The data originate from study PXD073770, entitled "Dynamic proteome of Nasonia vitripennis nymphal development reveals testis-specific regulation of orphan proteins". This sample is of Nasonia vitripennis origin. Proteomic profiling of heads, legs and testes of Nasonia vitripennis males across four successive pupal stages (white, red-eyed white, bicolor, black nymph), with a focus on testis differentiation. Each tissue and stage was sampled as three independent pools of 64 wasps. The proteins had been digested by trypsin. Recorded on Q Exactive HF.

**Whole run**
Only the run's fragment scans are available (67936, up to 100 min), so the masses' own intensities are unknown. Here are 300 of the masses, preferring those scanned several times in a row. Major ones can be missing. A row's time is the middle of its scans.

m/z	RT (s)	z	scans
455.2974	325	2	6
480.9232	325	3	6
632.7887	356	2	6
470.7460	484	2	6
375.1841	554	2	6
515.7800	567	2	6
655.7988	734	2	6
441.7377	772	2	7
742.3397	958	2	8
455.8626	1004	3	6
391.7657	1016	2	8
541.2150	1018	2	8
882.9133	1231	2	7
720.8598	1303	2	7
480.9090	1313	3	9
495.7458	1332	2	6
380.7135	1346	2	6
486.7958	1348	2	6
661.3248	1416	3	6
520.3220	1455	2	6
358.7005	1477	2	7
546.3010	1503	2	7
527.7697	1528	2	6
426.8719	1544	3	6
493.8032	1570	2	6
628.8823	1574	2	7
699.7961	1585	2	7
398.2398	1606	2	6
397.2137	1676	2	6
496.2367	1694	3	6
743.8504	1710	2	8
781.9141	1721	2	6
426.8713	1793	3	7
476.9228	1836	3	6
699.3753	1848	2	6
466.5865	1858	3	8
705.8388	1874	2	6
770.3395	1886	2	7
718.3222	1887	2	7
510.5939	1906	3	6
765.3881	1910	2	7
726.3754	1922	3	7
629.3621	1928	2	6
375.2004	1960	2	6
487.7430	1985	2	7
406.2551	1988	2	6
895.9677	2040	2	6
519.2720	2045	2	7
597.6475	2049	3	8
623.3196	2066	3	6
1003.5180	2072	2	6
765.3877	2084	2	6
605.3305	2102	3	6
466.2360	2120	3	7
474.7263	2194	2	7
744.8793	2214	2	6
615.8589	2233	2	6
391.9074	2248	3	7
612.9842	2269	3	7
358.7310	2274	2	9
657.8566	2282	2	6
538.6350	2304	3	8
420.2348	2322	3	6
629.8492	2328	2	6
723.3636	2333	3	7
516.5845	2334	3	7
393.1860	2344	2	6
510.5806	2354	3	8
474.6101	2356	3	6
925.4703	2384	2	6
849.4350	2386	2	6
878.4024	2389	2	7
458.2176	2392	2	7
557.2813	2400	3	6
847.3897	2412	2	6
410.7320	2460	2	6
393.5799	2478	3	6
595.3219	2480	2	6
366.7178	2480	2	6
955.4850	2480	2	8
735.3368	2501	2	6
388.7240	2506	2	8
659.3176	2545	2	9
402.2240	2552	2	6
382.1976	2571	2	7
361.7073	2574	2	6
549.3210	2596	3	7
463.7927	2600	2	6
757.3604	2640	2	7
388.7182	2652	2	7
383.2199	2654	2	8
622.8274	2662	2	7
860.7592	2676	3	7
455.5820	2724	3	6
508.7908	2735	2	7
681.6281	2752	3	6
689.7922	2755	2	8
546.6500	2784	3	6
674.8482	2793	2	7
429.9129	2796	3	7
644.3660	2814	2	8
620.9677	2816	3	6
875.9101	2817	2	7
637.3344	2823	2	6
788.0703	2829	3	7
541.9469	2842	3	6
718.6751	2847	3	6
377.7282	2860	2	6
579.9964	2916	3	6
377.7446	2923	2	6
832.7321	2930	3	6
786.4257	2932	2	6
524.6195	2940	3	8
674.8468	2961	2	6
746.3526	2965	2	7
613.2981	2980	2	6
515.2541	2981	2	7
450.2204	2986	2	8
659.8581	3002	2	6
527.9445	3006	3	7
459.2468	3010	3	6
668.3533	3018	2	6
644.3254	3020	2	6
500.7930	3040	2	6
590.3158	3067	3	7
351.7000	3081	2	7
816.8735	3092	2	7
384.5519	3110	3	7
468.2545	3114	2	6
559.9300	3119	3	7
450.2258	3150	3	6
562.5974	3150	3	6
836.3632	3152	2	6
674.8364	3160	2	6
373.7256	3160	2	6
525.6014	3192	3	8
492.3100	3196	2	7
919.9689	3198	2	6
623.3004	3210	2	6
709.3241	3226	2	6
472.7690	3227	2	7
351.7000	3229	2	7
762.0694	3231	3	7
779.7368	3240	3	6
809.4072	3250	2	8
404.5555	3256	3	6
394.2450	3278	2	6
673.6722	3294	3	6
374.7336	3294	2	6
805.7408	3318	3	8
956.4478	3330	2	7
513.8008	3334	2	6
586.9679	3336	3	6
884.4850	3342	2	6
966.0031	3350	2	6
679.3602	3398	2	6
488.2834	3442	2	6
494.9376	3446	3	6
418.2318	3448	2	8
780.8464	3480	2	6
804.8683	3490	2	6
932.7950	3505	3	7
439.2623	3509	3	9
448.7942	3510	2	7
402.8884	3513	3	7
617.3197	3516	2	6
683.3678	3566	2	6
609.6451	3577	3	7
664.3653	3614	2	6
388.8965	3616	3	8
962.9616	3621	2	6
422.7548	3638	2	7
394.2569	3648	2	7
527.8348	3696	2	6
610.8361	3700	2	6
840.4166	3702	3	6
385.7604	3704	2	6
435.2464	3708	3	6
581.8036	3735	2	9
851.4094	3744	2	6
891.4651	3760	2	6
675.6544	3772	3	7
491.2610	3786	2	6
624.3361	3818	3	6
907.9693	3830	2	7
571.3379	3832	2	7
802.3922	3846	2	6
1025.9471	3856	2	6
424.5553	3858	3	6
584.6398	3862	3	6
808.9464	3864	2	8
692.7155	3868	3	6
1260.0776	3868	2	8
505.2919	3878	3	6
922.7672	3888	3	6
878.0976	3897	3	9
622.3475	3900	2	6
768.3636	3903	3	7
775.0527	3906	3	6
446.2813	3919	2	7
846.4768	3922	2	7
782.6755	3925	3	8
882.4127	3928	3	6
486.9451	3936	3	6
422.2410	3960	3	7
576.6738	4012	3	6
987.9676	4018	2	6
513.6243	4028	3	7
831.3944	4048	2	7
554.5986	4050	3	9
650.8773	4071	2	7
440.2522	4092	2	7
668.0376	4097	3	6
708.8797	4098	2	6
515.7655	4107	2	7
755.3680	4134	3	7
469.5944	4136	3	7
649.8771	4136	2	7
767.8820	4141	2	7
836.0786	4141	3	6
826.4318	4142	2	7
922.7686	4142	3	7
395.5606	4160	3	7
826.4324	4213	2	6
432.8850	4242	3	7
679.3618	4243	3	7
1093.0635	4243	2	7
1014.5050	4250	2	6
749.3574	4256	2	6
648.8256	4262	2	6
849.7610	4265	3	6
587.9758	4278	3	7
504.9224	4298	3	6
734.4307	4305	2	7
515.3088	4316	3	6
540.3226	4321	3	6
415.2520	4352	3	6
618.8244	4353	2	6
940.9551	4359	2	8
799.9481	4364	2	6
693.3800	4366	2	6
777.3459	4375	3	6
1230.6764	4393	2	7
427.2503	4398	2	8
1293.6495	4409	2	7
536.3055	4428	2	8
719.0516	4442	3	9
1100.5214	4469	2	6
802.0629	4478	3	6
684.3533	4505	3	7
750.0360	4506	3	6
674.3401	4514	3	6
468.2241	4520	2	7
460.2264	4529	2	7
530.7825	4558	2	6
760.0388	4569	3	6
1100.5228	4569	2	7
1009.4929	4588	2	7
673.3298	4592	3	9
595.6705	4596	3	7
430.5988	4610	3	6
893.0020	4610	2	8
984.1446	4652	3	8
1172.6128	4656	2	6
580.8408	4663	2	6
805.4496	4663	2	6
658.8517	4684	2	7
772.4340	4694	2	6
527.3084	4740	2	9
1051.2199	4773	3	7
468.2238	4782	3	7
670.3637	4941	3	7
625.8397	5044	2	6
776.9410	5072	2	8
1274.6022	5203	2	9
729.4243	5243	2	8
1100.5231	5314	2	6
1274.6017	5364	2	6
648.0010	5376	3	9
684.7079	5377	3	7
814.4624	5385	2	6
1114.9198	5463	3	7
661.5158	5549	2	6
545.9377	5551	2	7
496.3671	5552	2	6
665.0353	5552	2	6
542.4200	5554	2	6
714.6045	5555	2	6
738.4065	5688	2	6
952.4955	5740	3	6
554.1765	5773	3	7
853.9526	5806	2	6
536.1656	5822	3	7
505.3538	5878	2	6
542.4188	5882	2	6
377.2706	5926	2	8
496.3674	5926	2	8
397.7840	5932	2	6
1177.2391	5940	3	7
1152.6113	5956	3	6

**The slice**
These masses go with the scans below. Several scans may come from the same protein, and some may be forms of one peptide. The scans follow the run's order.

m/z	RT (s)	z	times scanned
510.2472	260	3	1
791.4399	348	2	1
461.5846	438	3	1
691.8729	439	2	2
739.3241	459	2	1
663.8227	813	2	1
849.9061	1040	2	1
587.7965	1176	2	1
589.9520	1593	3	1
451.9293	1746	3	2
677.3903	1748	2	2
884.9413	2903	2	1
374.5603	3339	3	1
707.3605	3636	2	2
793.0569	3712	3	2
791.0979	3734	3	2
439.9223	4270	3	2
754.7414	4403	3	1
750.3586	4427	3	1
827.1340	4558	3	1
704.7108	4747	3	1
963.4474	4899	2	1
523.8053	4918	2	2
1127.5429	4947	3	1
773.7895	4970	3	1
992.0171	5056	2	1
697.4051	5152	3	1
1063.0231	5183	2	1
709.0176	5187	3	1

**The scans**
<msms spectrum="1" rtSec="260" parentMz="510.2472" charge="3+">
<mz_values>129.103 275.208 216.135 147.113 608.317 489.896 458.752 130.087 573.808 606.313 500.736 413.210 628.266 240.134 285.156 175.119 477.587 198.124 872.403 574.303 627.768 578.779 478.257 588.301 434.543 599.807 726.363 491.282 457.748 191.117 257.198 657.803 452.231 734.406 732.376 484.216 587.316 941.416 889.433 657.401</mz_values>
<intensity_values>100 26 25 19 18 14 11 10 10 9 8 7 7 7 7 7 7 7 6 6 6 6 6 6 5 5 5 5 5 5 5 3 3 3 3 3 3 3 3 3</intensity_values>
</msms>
Fragment ions: no assignments
Likeliest peptide: no confident match

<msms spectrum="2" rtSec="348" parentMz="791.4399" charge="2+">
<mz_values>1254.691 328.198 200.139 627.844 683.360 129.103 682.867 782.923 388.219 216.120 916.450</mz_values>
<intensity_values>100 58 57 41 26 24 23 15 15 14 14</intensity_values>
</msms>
Fragment ions:
916.450	y7+
1254.691	y10+
627.844	y10++
200.139	b2+
328.198	b3+
129.103	y1-H2O+
682.867	y11-H2O++
683.360	y11-NH3++
782.923	prec-NH3++
Likeliest peptide: AKQPLKEQQQQQK (90%)
From: Eukaryotic translation initiation factor 5 (A0A7M7QHD9)

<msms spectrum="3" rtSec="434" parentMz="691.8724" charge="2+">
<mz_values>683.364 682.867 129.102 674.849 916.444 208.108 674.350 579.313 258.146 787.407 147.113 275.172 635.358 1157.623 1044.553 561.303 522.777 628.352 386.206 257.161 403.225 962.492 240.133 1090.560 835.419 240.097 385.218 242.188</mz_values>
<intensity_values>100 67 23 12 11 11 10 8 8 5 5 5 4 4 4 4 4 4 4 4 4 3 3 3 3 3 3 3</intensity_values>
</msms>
Fragment ions:
147.113	y1+
275.172	y2+
403.225	y3+
787.407	y6+
916.444	y7+
1044.553	y8+
522.777	y8++
1157.623	y9+
579.313	y9++
129.102	y1-H2O+
257.161	y2-H2O+
258.146	y2-NH3+
385.218	y3-H2O+
386.206	y3-NH3+
208.108	b2-H2O+
835.419	b7-NH3+
962.492	b8-H2O+
1090.560	b9-H2O+
682.867	prec-H2O++
683.364	prec-NH3++
242.188	internal LK
Likeliest peptide: QPLKEQQQQQK (99%)
From: Eukaryotic translation initiation factor 5 (A0A7M7QHD9)

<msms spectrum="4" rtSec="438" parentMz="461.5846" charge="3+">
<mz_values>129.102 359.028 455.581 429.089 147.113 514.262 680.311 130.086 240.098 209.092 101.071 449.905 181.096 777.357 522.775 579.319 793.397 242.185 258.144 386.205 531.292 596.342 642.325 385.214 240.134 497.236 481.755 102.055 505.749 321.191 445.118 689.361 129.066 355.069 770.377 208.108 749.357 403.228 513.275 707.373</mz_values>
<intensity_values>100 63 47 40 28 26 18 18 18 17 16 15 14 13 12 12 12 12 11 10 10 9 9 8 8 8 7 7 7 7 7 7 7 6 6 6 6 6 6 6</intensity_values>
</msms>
Same neutral mass as scan 3, in a different charge state and at about the same time. Recurring here: that scan's y1+, y3+, y8++ and y9++.
Fragment ions:
147.113	y1+
403.228	y3+
531.292	y4+
522.775	y8++
579.319	y9++
596.342	b5+
129.102	y1-H2O+
130.086	y1-NH3+
258.144	y2-NH3+
386.205	y3-NH3+
513.275	y4-H2O+
514.262	y4-NH3+
642.325	y5-NH3+
770.377	y6-NH3+
208.108	b2-H2O+
209.092	b2-NH3+
321.191	b3-H2O+
707.373	b6-NH3+
481.755	b8-H2O++
101.071	a1+
455.581	prec-H2O+++
242.185	internal LK
102.055	imm(E)
Likeliest peptide: QPLKEQQQQQK (99%)
From: Eukaryotic translation initiation factor 5 (A0A7M7QHD9)

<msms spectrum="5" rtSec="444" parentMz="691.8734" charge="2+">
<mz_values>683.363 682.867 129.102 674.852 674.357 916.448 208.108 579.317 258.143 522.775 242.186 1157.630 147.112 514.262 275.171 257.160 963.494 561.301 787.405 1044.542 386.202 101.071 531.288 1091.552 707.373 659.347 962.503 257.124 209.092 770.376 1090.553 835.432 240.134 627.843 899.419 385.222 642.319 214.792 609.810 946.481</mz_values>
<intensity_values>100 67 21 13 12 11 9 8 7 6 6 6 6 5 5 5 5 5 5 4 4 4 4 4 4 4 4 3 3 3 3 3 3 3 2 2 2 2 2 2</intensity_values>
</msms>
Same neutral mass as scan 4, in a different charge state and at about the same time. Shared peaks include scan 4's y1+, y4+, y8++ and y9++.
Fragment ions:
147.112	y1+
275.171	y2+
531.288	y4+
659.347	y5+
787.405	y6+
916.448	y7+
1044.542	y8+
522.775	y8++
1157.630	y9+
579.317	y9++
627.843	y10++
129.102	y1-H2O+
257.160	y2-H2O+
258.143	y2-NH3+
385.222	y3-H2O+
386.202	y3-NH3+
514.262	y4-NH3+
642.319	y5-NH3+
770.376	y6-NH3+
899.419	y7-NH3+
208.108	b2-H2O+
209.092	b2-NH3+
707.373	b6-NH3+
835.432	b7-NH3+
962.503	b8-H2O+
963.494	b8-NH3+
1090.553	b9-H2O+
1091.552	b9-NH3+
609.810	b10-H2O++
101.071	a1+
682.867	prec-H2O++
683.363	prec-NH3++
242.186	internal LK
257.124	internal QQ
Likeliest peptide: QPLKEQQQQQK (99%)
From: Eukaryotic translation initiation factor 5 (A0A7M7QHD9)

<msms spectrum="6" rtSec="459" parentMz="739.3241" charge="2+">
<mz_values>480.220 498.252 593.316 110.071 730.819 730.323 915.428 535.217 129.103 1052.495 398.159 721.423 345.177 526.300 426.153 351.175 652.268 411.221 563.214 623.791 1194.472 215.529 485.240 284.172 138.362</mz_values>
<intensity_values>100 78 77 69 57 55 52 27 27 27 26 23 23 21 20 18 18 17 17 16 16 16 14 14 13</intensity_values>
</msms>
Fragment ions:
284.172	y2+
485.240	y4+
915.428	y8+
1052.495	y9+
623.791	y11++
426.153	b4+
563.214	b5+
1194.472	b11+
129.103	y1-H2O+
398.159	a4+
535.217	a5+
730.323	prec-H2O++
730.819	prec-NH3++
110.071	imm(H)
Likeliest peptide: AC[+57.0215]GHHGMLESNHK (90%)
From: Eukaryotic translation initiation factor 5 (A0A7M7QHD9)

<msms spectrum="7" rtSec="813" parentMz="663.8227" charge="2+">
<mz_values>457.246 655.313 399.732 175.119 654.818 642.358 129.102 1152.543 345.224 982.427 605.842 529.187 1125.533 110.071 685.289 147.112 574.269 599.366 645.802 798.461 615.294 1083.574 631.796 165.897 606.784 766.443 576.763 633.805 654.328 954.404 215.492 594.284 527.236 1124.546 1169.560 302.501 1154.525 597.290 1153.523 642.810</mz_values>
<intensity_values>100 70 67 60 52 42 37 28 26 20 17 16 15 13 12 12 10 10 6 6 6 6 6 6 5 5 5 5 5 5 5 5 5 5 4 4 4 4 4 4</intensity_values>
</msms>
Fragment ions:
175.119	y1+
345.224	y3+
642.358	y6+
798.461	y7+
399.732	y7++
457.246	y8++
615.294	y11++
529.187	b5+
685.289	b6+
982.427	b9+
527.236	b10++
1152.543	b11+
576.763	b11++
1124.546	y10-H2O+
1125.533	y10-NH3+
606.784	y11-NH3++
654.818	prec-H2O++
655.313	prec-NH3++
Likeliest peptide: PSNDDRPAEAVR (99%)
From: MAGUK p55 subfamily member 6 (A0A7M7H3N1)

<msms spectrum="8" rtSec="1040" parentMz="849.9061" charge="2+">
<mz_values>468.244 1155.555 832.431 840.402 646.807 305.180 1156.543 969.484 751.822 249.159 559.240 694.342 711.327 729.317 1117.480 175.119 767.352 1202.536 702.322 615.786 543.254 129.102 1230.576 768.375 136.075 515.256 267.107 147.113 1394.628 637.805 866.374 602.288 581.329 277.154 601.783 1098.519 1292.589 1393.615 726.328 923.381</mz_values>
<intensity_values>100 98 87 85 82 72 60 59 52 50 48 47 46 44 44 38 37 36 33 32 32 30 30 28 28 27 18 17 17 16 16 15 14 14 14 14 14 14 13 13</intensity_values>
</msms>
Fragment ions:
147.113	y1+
305.180	y3+
468.244	y4+
581.329	y5+
832.431	y8+
969.484	y9+
1098.519	y10+
1155.555	y11+
1292.589	y12+
646.807	y12++
711.327	y13++
277.154	b2+
543.254	b4+
729.317	b6+
866.374	b7+
1117.480	b10+
559.240	b10++
1230.576	b11+
615.786	b11++
1393.615	b12+
129.102	y1-H2O+
637.805	y12-H2O++
702.322	y13-H2O++
767.352	b14-H2O++
249.159	a2+
515.256	a4+
840.402	prec-H2O++
267.107	internal EH
136.075	imm(Y)
1394.628	b12+ iso1
Likeliest peptide: YLEHGEHGGHLYGTK picked at isotope +1 (99%)
From: MAGUK p55 subfamily member 6 (A0A7M7H3N1)

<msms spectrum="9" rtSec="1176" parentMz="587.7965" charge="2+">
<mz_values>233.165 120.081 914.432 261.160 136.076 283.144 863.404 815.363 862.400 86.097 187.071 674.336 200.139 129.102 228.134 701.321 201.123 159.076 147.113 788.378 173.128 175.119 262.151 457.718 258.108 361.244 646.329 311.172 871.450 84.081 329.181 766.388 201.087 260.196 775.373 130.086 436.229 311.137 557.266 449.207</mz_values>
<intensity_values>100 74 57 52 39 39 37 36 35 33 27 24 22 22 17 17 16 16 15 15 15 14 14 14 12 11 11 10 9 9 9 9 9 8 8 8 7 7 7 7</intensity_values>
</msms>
Fragment ions:
147.113	y1+
557.266	y5+
701.321	y7+
815.363	y8+
914.432	y9+
457.718	y9++
261.160	b2+
129.102	y1-H2O+
130.086	y1-NH3+
449.207	y9-NH3++
233.165	a2+
159.076	internal AS
187.071	internal DA
84.081	imm(K-NH3)
86.097	imm(L/I)
120.081	imm(F)
Likeliest peptide: FIVNGSHDASK (99%)
From: Eukaryotic translation initiation factor 5 (A0A7M7QHD9)

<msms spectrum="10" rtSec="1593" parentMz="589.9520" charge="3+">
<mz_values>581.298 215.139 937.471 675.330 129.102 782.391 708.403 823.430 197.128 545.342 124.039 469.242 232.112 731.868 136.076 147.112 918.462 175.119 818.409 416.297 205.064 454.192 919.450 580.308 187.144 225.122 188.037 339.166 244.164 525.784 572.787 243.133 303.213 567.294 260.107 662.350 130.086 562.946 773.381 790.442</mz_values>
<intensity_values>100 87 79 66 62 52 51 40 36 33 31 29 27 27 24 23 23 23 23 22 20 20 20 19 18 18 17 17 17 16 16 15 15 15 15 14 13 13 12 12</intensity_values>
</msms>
Fragment ions:
175.119	y1+
662.350	y5+
790.442	y6+
567.294	y9++
675.330	y11++
731.868	y12++
782.391	y13++
205.064	b2+
Likeliest peptide: GM[+15.9949]TISEDLDKTEKER (99%)
From: Eukaryotic translation initiation factor 5 (A0A7M7QHD9)
Probably co-isolated: ELNDYEIRK [z=2] - y1+ 147.112, b2+ 243.133, y2+ 303.213, y3+ 416.297, y4+ 545.342, y5+ 708.403, y6+ 823.430, y7+ 937.471

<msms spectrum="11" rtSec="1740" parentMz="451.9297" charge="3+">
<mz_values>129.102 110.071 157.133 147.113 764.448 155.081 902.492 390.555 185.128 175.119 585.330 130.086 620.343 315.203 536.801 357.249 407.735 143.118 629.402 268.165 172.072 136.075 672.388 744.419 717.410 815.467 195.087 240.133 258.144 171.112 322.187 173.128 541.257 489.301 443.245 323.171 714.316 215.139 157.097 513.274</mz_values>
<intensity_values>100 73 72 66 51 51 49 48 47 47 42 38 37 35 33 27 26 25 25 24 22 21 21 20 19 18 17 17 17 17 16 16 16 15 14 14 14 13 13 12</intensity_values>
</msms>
Fragment ions:
147.113	y1+
357.249	y3+
629.402	y6+
315.203	y6++
744.419	y7+
815.467	y8+
902.492	y9+
536.801	y11++
585.330	y12++
390.555	y12+++
185.128	b2+
129.102	y1-H2O+
130.086	y1-NH3+
157.133	a2+
240.133	internal GIS-H2O
258.144	internal GIS
268.165	internal PGI
541.257	internal PGISAD
Likeliest peptide: LAPGISADGSKPIK (99%)
From: MAGUK p55 subfamily member 6 (A0A7M7H3N1)

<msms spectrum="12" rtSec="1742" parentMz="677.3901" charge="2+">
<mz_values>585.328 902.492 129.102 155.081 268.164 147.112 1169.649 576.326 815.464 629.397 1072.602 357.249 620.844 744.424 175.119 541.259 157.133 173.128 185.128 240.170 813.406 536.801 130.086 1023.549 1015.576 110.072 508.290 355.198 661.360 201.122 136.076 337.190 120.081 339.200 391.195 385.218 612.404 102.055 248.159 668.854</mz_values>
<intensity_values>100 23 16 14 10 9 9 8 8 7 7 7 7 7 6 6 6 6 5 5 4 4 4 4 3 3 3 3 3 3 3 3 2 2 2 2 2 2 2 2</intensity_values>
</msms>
Same neutral mass as scan 11, in a different charge state and at about the same time. The peaks in common include scan 11's y1+, y3+, y6+, y7+, y8+, y9+, y11++ and y12++.
Fragment ions:
147.112	y1+
357.249	y3+
629.397	y6+
744.424	y7+
815.464	y8+
902.492	y9+
1015.576	y10+
508.290	y10++
1072.602	y11+
536.801	y11++
1169.649	y12+
585.328	y12++
620.844	y13++
185.128	b2+
339.200	b4+
129.102	y1-H2O+
130.086	y1-NH3+
576.326	y12-H2O++
157.133	a2+
155.081	internal PG
173.128	internal IS-CO
201.122	internal IS
268.164	internal PGI
355.198	internal PGIS
541.259	internal PGISAD
Likeliest peptide: LAPGISADGSKPIK (99%)
From: MAGUK p55 subfamily member 6 (A0A7M7H3N1)

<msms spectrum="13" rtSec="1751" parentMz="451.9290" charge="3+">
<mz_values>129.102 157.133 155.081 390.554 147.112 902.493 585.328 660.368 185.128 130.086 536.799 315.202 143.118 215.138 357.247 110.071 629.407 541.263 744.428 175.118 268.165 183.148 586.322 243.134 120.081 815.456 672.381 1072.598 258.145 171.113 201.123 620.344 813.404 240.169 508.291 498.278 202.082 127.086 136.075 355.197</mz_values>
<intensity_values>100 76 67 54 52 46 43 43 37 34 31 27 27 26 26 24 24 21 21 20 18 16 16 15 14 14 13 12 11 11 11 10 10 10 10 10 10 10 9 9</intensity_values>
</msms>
Same neutral mass as scan 12, at another charge and at about the same time. Shared peaks include that scan's y3+, y7+, y8+, y9+, y10++, y11+, y11++ and y12++.
Fragment ions:
147.112	y1+
357.247	y3+
315.202	y6++
744.428	y7+
815.456	y8+
902.493	y9+
508.291	y10++
1072.598	y11+
536.799	y11++
585.328	y12++
390.554	y12+++
185.128	b2+
129.102	y1-H2O+
130.086	y1-NH3+
157.133	a2+
127.086	internal PG-CO
143.118	internal GI-CO
155.081	internal PG
171.113	internal GI
201.123	internal IS
258.145	internal GIS
268.165	internal PGI
355.197	internal PGIS
541.263	internal PGISAD
Likeliest peptide: LAPGISADGSKPIK (99%)
From: MAGUK p55 subfamily member 6 (A0A7M7H3N1)

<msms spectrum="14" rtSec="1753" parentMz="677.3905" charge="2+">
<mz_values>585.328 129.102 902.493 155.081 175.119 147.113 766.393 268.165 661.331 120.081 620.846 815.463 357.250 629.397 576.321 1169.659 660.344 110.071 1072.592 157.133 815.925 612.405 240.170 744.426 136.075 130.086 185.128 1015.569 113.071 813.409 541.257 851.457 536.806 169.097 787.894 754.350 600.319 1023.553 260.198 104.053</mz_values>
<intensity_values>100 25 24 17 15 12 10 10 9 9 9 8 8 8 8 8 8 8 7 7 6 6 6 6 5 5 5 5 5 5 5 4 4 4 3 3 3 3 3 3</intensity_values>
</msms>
The same precursor as scan 12 and at about the same time. Shared peaks include that scan's y8+, y9+, y10+, y11+, y11++, y12+, y12++ and y13++.
Fragment ions:
147.113	y1+
260.198	y2+
357.250	y3+
629.397	y6+
744.426	y7+
815.463	y8+
902.493	y9+
1015.569	y10+
1072.592	y11+
536.806	y11++
1169.659	y12+
585.328	y12++
620.846	y13++
185.128	b2+
129.102	y1-H2O+
130.086	y1-NH3+
576.321	y12-H2O++
157.133	a2+
155.081	internal PG
169.097	internal AP
268.165	internal PGI
541.257	internal PGISAD
Likeliest peptide: LAPGISADGSKPIK (99%)
From: MAGUK p55 subfamily member 6 (A0A7M7H3N1)

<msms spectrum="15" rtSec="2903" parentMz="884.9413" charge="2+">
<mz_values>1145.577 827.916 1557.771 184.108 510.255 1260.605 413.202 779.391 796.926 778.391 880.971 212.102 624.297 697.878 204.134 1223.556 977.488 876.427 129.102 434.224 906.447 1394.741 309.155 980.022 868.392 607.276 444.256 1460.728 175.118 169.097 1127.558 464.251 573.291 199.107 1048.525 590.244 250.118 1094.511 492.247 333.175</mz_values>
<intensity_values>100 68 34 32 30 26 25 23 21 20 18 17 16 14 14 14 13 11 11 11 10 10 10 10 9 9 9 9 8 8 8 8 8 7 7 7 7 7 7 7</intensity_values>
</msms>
Fragment ions:
204.134	y2+
333.175	y3+
434.224	y4+
778.391	y8+
906.447	y9+
977.488	y10+
1145.577	y12+
573.291	y12++
1260.605	y13+
1460.728	y15+
1557.771	y16+
779.391	y16++
827.916	y17++
212.102	b2+
309.155	b3+
624.297	b6+
129.102	y1-H2O+
1127.558	y12-H2O+
492.247	b5-NH3+
607.276	b6-NH3+
184.108	a2+
876.427	prec-NH3++
169.097	internal PA
413.202	internal PSLD
510.255	internal PPSLD
Likeliest peptide: NPPSLDPAAQGSSLTEGK (99%)
From: Eukaryotic translation initiation factor 5 (A0A7M7QHD9)

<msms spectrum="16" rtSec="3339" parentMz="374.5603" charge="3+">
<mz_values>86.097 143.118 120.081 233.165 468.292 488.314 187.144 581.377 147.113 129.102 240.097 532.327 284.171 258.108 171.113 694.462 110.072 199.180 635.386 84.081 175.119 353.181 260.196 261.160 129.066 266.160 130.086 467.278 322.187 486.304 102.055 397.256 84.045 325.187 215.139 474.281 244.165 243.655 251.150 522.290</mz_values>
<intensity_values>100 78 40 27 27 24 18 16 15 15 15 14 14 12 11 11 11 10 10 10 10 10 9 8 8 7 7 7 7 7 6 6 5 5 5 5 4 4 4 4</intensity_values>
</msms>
Fragment ions:
147.113	y1+
284.171	y2+
397.256	y3+
468.292	y4+
581.377	y5+
694.462	y6+
171.113	b2+
129.102	y1-H2O+
130.086	y1-NH3+
266.160	y2-H2O+
467.278	y8-H2O++
143.118	a2+
240.097	internal EQ-H2O
251.150	internal LH
258.108	internal EQ
322.187	internal ALH
84.045	imm(E-H2O)
84.081	imm(K-NH3)
86.097	imm(L/I)
102.055	imm(E)
110.072	imm(H)
Likeliest peptide: GIEQIIALHK (99%)
From: Eukaryotic translation initiation factor 5 (A0A7M7QHD9)

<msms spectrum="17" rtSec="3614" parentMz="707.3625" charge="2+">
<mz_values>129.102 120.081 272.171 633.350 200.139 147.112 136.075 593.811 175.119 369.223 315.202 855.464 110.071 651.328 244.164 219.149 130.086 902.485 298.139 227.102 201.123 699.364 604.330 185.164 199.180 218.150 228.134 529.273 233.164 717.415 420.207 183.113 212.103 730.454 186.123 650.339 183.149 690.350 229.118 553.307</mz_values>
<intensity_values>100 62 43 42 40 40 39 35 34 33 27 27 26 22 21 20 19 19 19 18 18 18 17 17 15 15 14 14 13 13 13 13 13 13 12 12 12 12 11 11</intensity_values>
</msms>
Fragment ions:
147.112	y1+
218.150	y2+
420.207	y4+
604.330	y6+
717.415	y7+
650.339	y12++
212.103	b2+
129.102	y1-H2O+
130.086	y1-NH3+
200.139	y2-H2O+
201.123	y2-NH3+
Likeliest peptide: NPDELQIAISDAK (99%)
From: MAGUK p55 subfamily member 6 (A0A7M7H3N1)

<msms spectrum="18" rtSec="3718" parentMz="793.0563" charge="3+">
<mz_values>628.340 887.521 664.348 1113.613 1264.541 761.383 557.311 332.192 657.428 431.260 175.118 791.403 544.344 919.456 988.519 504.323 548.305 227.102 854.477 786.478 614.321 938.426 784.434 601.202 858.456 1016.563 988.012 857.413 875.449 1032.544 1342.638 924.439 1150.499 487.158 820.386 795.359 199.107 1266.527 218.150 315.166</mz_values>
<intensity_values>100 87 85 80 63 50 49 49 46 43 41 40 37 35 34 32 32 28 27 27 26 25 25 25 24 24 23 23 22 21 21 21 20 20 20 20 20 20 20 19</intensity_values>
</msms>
Fragment ions:
218.150	y2+
332.192	y3+
431.260	y4+
544.344	y5+
657.428	y6+
786.478	y7+
887.521	y8+
1016.563	y9+
1113.613	y10+
557.311	y10++
857.413	y15++
504.323	b4+
664.348	b5+
875.449	b7+
1150.499	b9+
1264.541	b10+
315.166	y3-NH3+
548.305	y10-H2O++
199.107	internal PE-CO
227.102	internal PE
487.158	internal PNC[+57.0215]D
601.202	internal PNC[+57.0215]DN
Likeliest peptide: KYVLC[+57.0215]PNC[+57.0215]DNPETELLVNAK (99%)
From: Eukaryotic translation initiation factor 5 (A0A7M7QHD9)

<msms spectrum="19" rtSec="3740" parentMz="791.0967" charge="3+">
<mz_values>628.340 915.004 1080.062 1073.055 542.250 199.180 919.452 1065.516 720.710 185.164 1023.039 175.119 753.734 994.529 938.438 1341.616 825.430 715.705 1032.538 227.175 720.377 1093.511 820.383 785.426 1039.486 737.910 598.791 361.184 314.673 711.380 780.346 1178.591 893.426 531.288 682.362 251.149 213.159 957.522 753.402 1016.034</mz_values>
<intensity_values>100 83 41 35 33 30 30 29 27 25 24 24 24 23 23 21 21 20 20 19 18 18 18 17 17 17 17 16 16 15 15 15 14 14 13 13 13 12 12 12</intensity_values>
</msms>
Fragment ions:
175.119	y1+
957.522	y8+
737.910	y13++
915.004	y16++
1016.034	y18++
1073.055	y19++
715.705	y19+++
753.402	y20+++
227.175	b2+
199.180	a2+
785.426	prec-NH3+++
753.734	y20+++ iso1
Likeliest peptide: LINSDPEKFGTIVPFTSRPPR (90%)
From: MAGUK p55 subfamily member 6 (A0A7M7H3N1)
Probably co-isolated: HLHTLDHNDIITALC[+57.0215]FSPNR [z=3] - b2+ 251.149, y6+ 780.346, y7+ 893.426, y9+ 1065.516, y10+ 1178.591

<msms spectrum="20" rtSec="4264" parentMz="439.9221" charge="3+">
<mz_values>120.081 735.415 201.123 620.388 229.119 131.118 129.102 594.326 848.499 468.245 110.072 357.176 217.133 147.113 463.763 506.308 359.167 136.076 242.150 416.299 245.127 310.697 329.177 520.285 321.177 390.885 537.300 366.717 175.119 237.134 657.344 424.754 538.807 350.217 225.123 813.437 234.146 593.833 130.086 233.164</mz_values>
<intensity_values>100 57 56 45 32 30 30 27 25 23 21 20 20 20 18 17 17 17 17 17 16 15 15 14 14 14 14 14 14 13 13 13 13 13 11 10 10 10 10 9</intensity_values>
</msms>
Fragment ions:
147.113	y1+
416.299	y3+
620.388	y5+
310.697	y5++
735.415	y6+
848.499	y7+
424.754	y7++
538.807	y9++
242.150	b2+
357.176	b3+
129.102	y1-H2O+
130.086	y1-NH3+
593.833	y10-H2O++
594.326	y10-NH3++
225.123	b2-NH3+
201.123	internal DL-CO
229.119	internal DL
120.081	imm(F)
Likeliest peptide: LQDLLDGFIRK (99%)
From: Eukaryotic translation initiation factor 5 (A0A7M7QHD9)
Probably co-isolated: VHLVGIDIFSSK [z=3] - y2+ 234.146, b2+ 237.134, y3+ 321.177, b3+ 350.217, y4+ 468.245, b5+ 506.308

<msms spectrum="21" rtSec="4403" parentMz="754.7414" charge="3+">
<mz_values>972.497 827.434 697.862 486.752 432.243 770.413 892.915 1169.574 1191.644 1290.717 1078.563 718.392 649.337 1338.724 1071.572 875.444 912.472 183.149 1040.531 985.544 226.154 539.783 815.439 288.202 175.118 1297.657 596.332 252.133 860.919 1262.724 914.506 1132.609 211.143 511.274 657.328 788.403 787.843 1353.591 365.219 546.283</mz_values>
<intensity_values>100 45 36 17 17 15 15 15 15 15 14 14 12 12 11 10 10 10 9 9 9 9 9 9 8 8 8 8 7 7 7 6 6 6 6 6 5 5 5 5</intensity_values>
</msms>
Fragment ions:
175.118	y1+
546.283	y4+
875.444	y7+
972.497	y8+
486.752	y8++
1071.572	y9+
1338.724	y12+
718.392	y13++
657.328	b6+
770.413	b7+
827.434	b8+
511.274	b10++
1078.563	b11+
539.783	b11++
1191.644	b12+
596.332	b12++
1290.717	b13+
1262.724	a13+
252.133	internal GPP
365.219	internal LGPP
Likeliest peptide: RIEGNSLGPPGLVPSLELEER (99%)
From: MAGUK p55 subfamily member 6 (A0A7M7H3N1)

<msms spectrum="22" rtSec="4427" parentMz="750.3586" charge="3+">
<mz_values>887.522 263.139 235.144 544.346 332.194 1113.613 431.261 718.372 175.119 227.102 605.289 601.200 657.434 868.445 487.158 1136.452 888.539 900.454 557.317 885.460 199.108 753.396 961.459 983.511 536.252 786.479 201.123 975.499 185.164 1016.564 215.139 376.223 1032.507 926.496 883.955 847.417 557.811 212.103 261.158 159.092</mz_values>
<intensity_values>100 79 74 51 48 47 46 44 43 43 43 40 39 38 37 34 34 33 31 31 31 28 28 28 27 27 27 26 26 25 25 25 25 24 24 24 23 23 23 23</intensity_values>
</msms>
Relative to scan 18, the neutral mass is about 128.09 Da lighter. The peaks in common include that scan's y4+, y5+, y6+, y7+, y8+, y9+, y10+ and y10++. Moved by the same mass: that scan's b4+ to 376.223 (b3+ here), b5+ to 536.252 (b4+ here), b10+ to 1136.452 (b9+ here).
Fragment ions:
332.194	y3+
431.261	y4+
544.346	y5+
657.434	y6+
786.479	y7+
887.522	y8+
1016.564	y9+
1113.613	y10+
557.317	y10++
263.139	b2+
376.223	b3+
536.252	b4+
1136.452	b9+
201.123	y2-NH3+
235.144	a2+
199.108	internal PE-CO
212.103	internal PN
227.102	internal PE
487.158	internal PNC[+57.0215]D
601.200	internal PNC[+57.0215]DN
Likeliest peptide: YVLC[+57.0215]PNC[+57.0215]DNPETELLVNAK (99%)
From: Eukaryotic translation initiation factor 5 (A0A7M7QHD9)

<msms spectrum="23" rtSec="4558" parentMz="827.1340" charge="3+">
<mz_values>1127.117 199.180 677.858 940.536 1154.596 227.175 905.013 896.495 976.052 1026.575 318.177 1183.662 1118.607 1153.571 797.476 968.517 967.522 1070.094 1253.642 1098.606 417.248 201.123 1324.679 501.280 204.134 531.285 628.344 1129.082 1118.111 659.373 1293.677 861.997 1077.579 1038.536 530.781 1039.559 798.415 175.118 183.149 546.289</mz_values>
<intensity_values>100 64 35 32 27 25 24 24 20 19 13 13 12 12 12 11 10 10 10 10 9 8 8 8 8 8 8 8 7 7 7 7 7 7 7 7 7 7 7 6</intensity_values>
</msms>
Fragment ions:
204.134	y2+
318.177	y3+
417.248	y4+
546.289	y5+
659.373	y6+
797.476	y15++
905.013	y17++
940.536	y18++
976.052	y19++
1026.575	y20++
1070.094	y21++
1098.606	y22++
1127.117	y23++
1183.662	y24++
227.175	b2+
896.495	y17-NH3++
1118.111	y23-H2O++
1118.607	y23-NH3++
199.180	a2+
Likeliest peptide: ILGGSTAASQGLLRPGEVILEVNGK (99%)
From: MAGUK p55 subfamily member 6 (A0A7M7H3N1)

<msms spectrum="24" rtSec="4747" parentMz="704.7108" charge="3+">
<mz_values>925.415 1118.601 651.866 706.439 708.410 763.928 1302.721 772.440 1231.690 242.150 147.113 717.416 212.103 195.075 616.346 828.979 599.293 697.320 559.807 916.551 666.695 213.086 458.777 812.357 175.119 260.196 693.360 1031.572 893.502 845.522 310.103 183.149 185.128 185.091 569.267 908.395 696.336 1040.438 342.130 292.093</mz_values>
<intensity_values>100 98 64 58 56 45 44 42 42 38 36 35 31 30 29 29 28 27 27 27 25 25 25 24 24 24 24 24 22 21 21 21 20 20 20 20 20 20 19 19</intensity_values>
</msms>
Against scan 17, this peptide measures about 698.40 Da heavier. Recurring here: that scan's b2+ and y1+. Shifted by that mass: scan 17's y2+ to 916.551 (y8+ here), y4+ to 1118.601 (y10+ here), y6+ to 1302.721 (y12+ here).
Fragment ions:
147.113	y1+
260.196	y2+
717.416	y6+
916.551	y8+
458.777	y8++
1031.572	y9+
1118.601	y10+
559.807	y10++
1231.690	y11+
616.346	y11++
1302.721	y12+
651.866	y12++
708.410	y13++
772.440	y14++
828.979	y15++
893.502	y16++
666.695	y18+++
212.103	b2+
697.320	b6+
763.928	y14-NH3++
195.075	b2-NH3+
310.103	b3-NH3+
185.091	internal PD-CO
185.128	internal IA
213.086	internal PD
242.150	internal LQ
342.130	internal PDE
Likeliest peptide: NPDELQIAISDAKENLTLK (99%)
From: MAGUK p55 subfamily member 6 (A0A7M7H3N1)

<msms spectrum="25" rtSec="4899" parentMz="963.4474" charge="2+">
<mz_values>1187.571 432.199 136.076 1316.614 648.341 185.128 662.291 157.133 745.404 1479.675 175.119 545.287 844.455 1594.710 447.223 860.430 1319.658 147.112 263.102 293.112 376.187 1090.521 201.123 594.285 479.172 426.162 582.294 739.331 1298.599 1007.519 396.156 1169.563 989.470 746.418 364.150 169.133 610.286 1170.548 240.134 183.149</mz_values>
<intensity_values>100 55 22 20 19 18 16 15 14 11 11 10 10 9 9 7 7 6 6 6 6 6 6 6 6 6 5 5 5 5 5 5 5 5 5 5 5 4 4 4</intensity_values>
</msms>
Fragment ions:
175.119	y1+
432.199	y3+
545.287	y4+
745.404	y6+
860.430	y7+
989.470	y8+
1090.521	y9+
1187.571	y10+
594.285	y10++
1316.614	y11+
1479.675	y12+
1594.710	y13+
185.128	b2+
447.223	b4+
610.286	b5+
739.331	b6+
1169.563	y10-H2O+
1170.548	y10-NH3+
1298.599	y11-H2O+
157.133	a2+
582.294	a5+
201.123	internal SL
263.102	internal FD
293.112	internal YE
376.187	internal LFD
426.162	internal FDY
136.076	imm(Y)
Likeliest peptide: ALFDYEPTEDSLLPC[+57.0215]R (99%)
From: MAGUK p55 subfamily member 6 (A0A7M7H3N1)

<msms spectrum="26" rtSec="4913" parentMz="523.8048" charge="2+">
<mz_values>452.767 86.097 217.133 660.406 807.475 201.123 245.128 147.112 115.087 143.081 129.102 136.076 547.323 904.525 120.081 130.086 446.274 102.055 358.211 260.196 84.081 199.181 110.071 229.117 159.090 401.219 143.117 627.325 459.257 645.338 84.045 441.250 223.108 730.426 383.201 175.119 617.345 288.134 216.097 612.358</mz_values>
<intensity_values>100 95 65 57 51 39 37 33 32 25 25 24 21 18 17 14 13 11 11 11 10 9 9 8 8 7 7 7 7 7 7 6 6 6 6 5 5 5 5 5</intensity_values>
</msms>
Fragment ions:
147.112	y1+
260.196	y2+
446.274	y3+
547.323	y4+
660.406	y5+
807.475	y6+
904.525	y7+
452.767	y7++
143.081	b2+
129.102	y1-H2O+
130.086	y1-NH3+
115.087	a2+
217.133	internal PF-CO
245.128	internal PF
288.134	internal TW
358.211	internal PFL
401.219	internal LTW
459.257	internal PFLT
645.338	internal PFLTW
84.081	imm(K-NH3)
86.097	imm(L/I)
120.081	imm(F)
159.090	imm(W)
Likeliest peptide: AAPFLTWLK (99%)
From: Eukaryotic translation initiation factor 5 (A0A7M7QHD9)

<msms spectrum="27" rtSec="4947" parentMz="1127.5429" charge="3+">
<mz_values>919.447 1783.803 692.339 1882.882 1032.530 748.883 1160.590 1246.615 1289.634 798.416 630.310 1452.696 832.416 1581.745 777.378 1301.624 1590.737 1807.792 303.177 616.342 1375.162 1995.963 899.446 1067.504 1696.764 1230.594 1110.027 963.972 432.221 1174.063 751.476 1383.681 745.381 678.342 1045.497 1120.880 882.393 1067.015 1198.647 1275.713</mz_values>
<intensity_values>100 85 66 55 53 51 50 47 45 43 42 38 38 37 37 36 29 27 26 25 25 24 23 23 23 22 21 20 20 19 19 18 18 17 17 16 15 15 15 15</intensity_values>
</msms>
Fragment ions: no assignments
Likeliest peptide: no confident match

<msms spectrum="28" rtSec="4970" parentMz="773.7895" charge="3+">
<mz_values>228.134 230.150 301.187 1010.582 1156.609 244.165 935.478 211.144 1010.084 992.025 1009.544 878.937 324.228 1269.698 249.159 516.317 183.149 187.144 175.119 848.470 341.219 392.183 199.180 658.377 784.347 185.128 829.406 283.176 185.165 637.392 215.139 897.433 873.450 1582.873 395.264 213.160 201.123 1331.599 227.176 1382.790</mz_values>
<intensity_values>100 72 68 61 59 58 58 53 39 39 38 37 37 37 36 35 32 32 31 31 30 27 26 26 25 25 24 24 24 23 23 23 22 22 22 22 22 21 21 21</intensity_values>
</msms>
Fragment ions:
516.317	y5+
1009.544	y9+
1156.609	y10+
1269.698	y11+
1382.790	y12+
1582.873	y14+
848.470	y15++
1010.084	y18++
230.150	b2+
301.187	b3+
283.176	b3-H2O+
324.228	internal PLI
395.264	internal APLI
637.392	internal PLILAE
1010.582	y18++ iso1
Likeliest peptide: TKAPLILAELLFDQHIAAQVK (90%)
From: Eukaryotic translation initiation factor 5 (A0A7M7QHD9)

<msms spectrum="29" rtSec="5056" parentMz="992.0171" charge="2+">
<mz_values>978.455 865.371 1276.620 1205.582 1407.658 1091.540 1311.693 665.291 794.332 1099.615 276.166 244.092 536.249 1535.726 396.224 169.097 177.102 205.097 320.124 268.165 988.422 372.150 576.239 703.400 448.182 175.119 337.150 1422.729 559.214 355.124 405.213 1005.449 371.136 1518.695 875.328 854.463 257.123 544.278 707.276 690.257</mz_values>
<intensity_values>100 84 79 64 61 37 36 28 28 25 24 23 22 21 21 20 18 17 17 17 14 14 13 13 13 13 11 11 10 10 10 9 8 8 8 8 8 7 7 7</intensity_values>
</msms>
Fragment ions:
703.400	y7+
1099.615	y10+
1311.693	y12+
544.278	b5+
1422.729	y13-NH3+
Likeliest peptide: FEPAVQPDPWIGVLDATK (60%)
From: Carboxylic ester hydrolase (A0A7M7Q654), if the peptide is right
Probably co-isolated: GFDQQMANIIAEEMETR [z=2] - y1+ 175.119, b2+ 205.097, y2+ 276.166, b3+ 320.124, y3+ 405.213, b4+ 448.182, y4+ 536.249, b5+ 576.239, y5+ 665.291, y6+ 794.332, y7+ 865.371, y8+ 978.455, b9+ 1005.449, y9+ 1091.540, y10+ 1205.582, y11+ 1276.620, y12+ 1407.658, y13+ 1535.726

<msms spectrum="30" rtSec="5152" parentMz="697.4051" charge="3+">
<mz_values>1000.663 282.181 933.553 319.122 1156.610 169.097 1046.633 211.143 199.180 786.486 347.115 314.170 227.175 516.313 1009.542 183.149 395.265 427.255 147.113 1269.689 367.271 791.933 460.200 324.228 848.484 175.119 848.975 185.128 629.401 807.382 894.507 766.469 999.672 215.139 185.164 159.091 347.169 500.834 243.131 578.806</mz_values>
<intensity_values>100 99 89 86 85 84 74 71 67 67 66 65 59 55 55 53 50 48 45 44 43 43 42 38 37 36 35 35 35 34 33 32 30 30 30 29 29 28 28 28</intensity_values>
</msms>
Against scan 28, this peptide measures about 229.15 Da lighter. Shared peaks include scan 28's y5+, y9+, y10+ and y11+.
Fragment ions:
147.113	y1+
516.313	y5+
629.401	y6+
894.507	y8+
1009.542	y9+
1156.610	y10+
578.806	y10++
1269.689	y11+
791.933	y14++
169.097	b2+
282.181	b3+
395.265	b4+
367.271	a4+
314.170	internal LAE
324.228	internal PLI
427.255	internal ILAE
Likeliest peptide: APLILAELLFDQHIAAQVK (99%)
From: Eukaryotic translation initiation factor 5 (A0A7M7QHD9)
Probably co-isolated: C[+57.0215]WLFATLNVIR [z=2] - y1+ 175.119, b2+ 347.115, b3+ 460.200, y7+ 786.486, y8+ 933.553, y9+ 1046.633

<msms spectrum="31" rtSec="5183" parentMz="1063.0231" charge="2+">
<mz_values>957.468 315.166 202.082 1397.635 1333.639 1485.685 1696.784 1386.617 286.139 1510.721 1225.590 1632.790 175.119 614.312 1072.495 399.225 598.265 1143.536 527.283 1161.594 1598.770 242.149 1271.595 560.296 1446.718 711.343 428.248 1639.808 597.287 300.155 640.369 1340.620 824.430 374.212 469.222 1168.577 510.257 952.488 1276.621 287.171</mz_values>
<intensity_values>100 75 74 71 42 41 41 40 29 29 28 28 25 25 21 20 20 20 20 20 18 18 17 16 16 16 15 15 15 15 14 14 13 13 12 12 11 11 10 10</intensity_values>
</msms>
Fragment ions:
175.119	y1+
374.212	y3+
560.296	y4+
957.468	y7+
1072.495	y8+
1143.536	y9+
1271.595	y10+
1386.617	y11+
1485.685	y12+
1598.770	y13+
286.139	b3+
399.225	b4+
527.283	b5+
640.369	b6+
1168.577	b11+
510.257	b5-NH3+
Likeliest peptide: GDILQIVDQADPNWWQAR (99%)
From: MAGUK p55 subfamily member 6 (A0A7M7H3N1)

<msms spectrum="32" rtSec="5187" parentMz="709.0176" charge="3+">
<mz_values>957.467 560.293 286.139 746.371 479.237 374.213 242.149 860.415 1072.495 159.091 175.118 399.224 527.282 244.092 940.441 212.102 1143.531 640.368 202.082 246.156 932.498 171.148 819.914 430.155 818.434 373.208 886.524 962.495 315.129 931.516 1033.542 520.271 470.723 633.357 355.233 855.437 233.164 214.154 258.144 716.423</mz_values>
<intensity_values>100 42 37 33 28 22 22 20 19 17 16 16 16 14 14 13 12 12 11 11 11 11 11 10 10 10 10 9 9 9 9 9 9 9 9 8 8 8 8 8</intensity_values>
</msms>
Same neutral mass as scan 31, in a different charge state and at about the same time. Shared peaks include scan 31's b5+, b6+, y1+, y3+, y4+, y7+, y8+ and y9+.
Fragment ions:
175.118	y1+
246.156	y2+
374.213	y3+
560.293	y4+
746.371	y5+
860.415	y6+
957.467	y7+
479.237	y7++
1072.495	y8+
1143.531	y9+
286.139	b3+
399.224	b4+
527.282	b5+
640.368	b6+
940.441	y7-NH3+
470.723	y7-NH3++
258.144	a3+
212.102	internal PN
214.154	internal LQ-CO
242.149	internal LQ
244.092	internal DQ
315.129	internal DQA
355.233	internal ILQ
430.155	internal DQAD
159.091	imm(W)
Likeliest peptide: GDILQIVDQADPNWWQAR (99%)
From: MAGUK p55 subfamily member 6 (A0A7M7H3N1)

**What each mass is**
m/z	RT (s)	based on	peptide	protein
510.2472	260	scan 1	unassigned	-
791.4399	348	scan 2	AKQPLKEQQQQQK	Eukaryotic translation initiation factor 5 (A0A7M7QHD9)
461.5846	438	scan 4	QPLKEQQQQQK	Eukaryotic translation initiation factor 5 (A0A7M7QHD9)
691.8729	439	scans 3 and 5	QPLKEQQQQQK	Eukaryotic translation initiation factor 5 (A0A7M7QHD9)
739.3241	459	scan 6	AC[+57.0215]GHHGMLESNHK	Eukaryotic translation initiation factor 5 (A0A7M7QHD9)
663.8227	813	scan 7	PSNDDRPAEAVR	MAGUK p55 subfamily member 6 (A0A7M7H3N1)
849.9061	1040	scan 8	YLEHGEHGGHLYGTK picked at isotope +1	MAGUK p55 subfamily member 6 (A0A7M7H3N1)
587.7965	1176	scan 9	FIVNGSHDASK	Eukaryotic translation initiation factor 5 (A0A7M7QHD9)
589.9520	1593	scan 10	GM[+15.9949]TISEDLDKTEKER	Eukaryotic translation initiation factor 5 (A0A7M7QHD9)
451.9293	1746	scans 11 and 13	LAPGISADGSKPIK	MAGUK p55 subfamily member 6 (A0A7M7H3N1)
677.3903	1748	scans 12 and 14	LAPGISADGSKPIK	MAGUK p55 subfamily member 6 (A0A7M7H3N1)
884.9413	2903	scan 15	NPPSLDPAAQGSSLTEGK	Eukaryotic translation initiation factor 5 (A0A7M7QHD9)
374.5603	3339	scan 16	GIEQIIALHK	Eukaryotic translation initiation factor 5 (A0A7M7QHD9)
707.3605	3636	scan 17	NPDELQIAISDAK	MAGUK p55 subfamily member 6 (A0A7M7H3N1)
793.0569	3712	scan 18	KYVLC[+57.0215]PNC[+57.0215]DNPETELLVNAK	Eukaryotic translation initiation factor 5 (A0A7M7QHD9)
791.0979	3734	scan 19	LINSDPEKFGTIVPFTSRPPR	MAGUK p55 subfamily member 6 (A0A7M7H3N1)
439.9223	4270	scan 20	LQDLLDGFIRK	Eukaryotic translation initiation factor 5 (A0A7M7QHD9)
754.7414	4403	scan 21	RIEGNSLGPPGLVPSLELEER	MAGUK p55 subfamily member 6 (A0A7M7H3N1)
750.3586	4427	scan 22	YVLC[+57.0215]PNC[+57.0215]DNPETELLVNAK	Eukaryotic translation initiation factor 5 (A0A7M7QHD9)
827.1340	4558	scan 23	ILGGSTAASQGLLRPGEVILEVNGK	MAGUK p55 subfamily member 6 (A0A7M7H3N1)
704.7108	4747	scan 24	NPDELQIAISDAKENLTLK	MAGUK p55 subfamily member 6 (A0A7M7H3N1)
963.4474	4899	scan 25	ALFDYEPTEDSLLPC[+57.0215]R	MAGUK p55 subfamily member 6 (A0A7M7H3N1)
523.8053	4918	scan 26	AAPFLTWLK	Eukaryotic translation initiation factor 5 (A0A7M7QHD9)
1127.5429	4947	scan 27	unassigned	-
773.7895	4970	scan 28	TKAPLILAELLFDQHIAAQVK	Eukaryotic translation initiation factor 5 (A0A7M7QHD9)
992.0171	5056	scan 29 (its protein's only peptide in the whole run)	FEPAVQPDPWIGVLDATK (uncertain)	Carboxylic ester hydrolase (A0A7M7Q654), if the peptide is right (rests on one peptide)
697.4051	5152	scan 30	APLILAELLFDQHIAAQVK	Eukaryotic translation initiation factor 5 (A0A7M7QHD9)
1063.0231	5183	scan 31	GDILQIVDQADPNWWQAR	MAGUK p55 subfamily member 6 (A0A7M7H3N1)
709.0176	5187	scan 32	GDILQIVDQADPNWWQAR	MAGUK p55 subfamily member 6 (A0A7M7H3N1)

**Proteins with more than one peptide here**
- Scans 2, 3, 4, 5, 6, 9, 10, 15, 16, 18, 20, 22, 26, 28 and 30: 13 peptides of Eukaryotic translation initiation factor 5 (A0A7M7QHD9). These scans cover residues 75-115, 125-137, 145-162, 234-248, 282-302, 325-334, 383-391 and 415-427 of its 450 residues.
- Scans 7, 8, 11, 12, 13, 14, 17, 19, 21, 23, 24, 25, 31 and 32: 10 peptides of MAGUK p55 subfamily member 6 (A0A7M7H3N1). These scans cover residues 221-232, 261-285, 289-321, 333-348, 357-395, 473-493 and 519-533 of its 681 residues.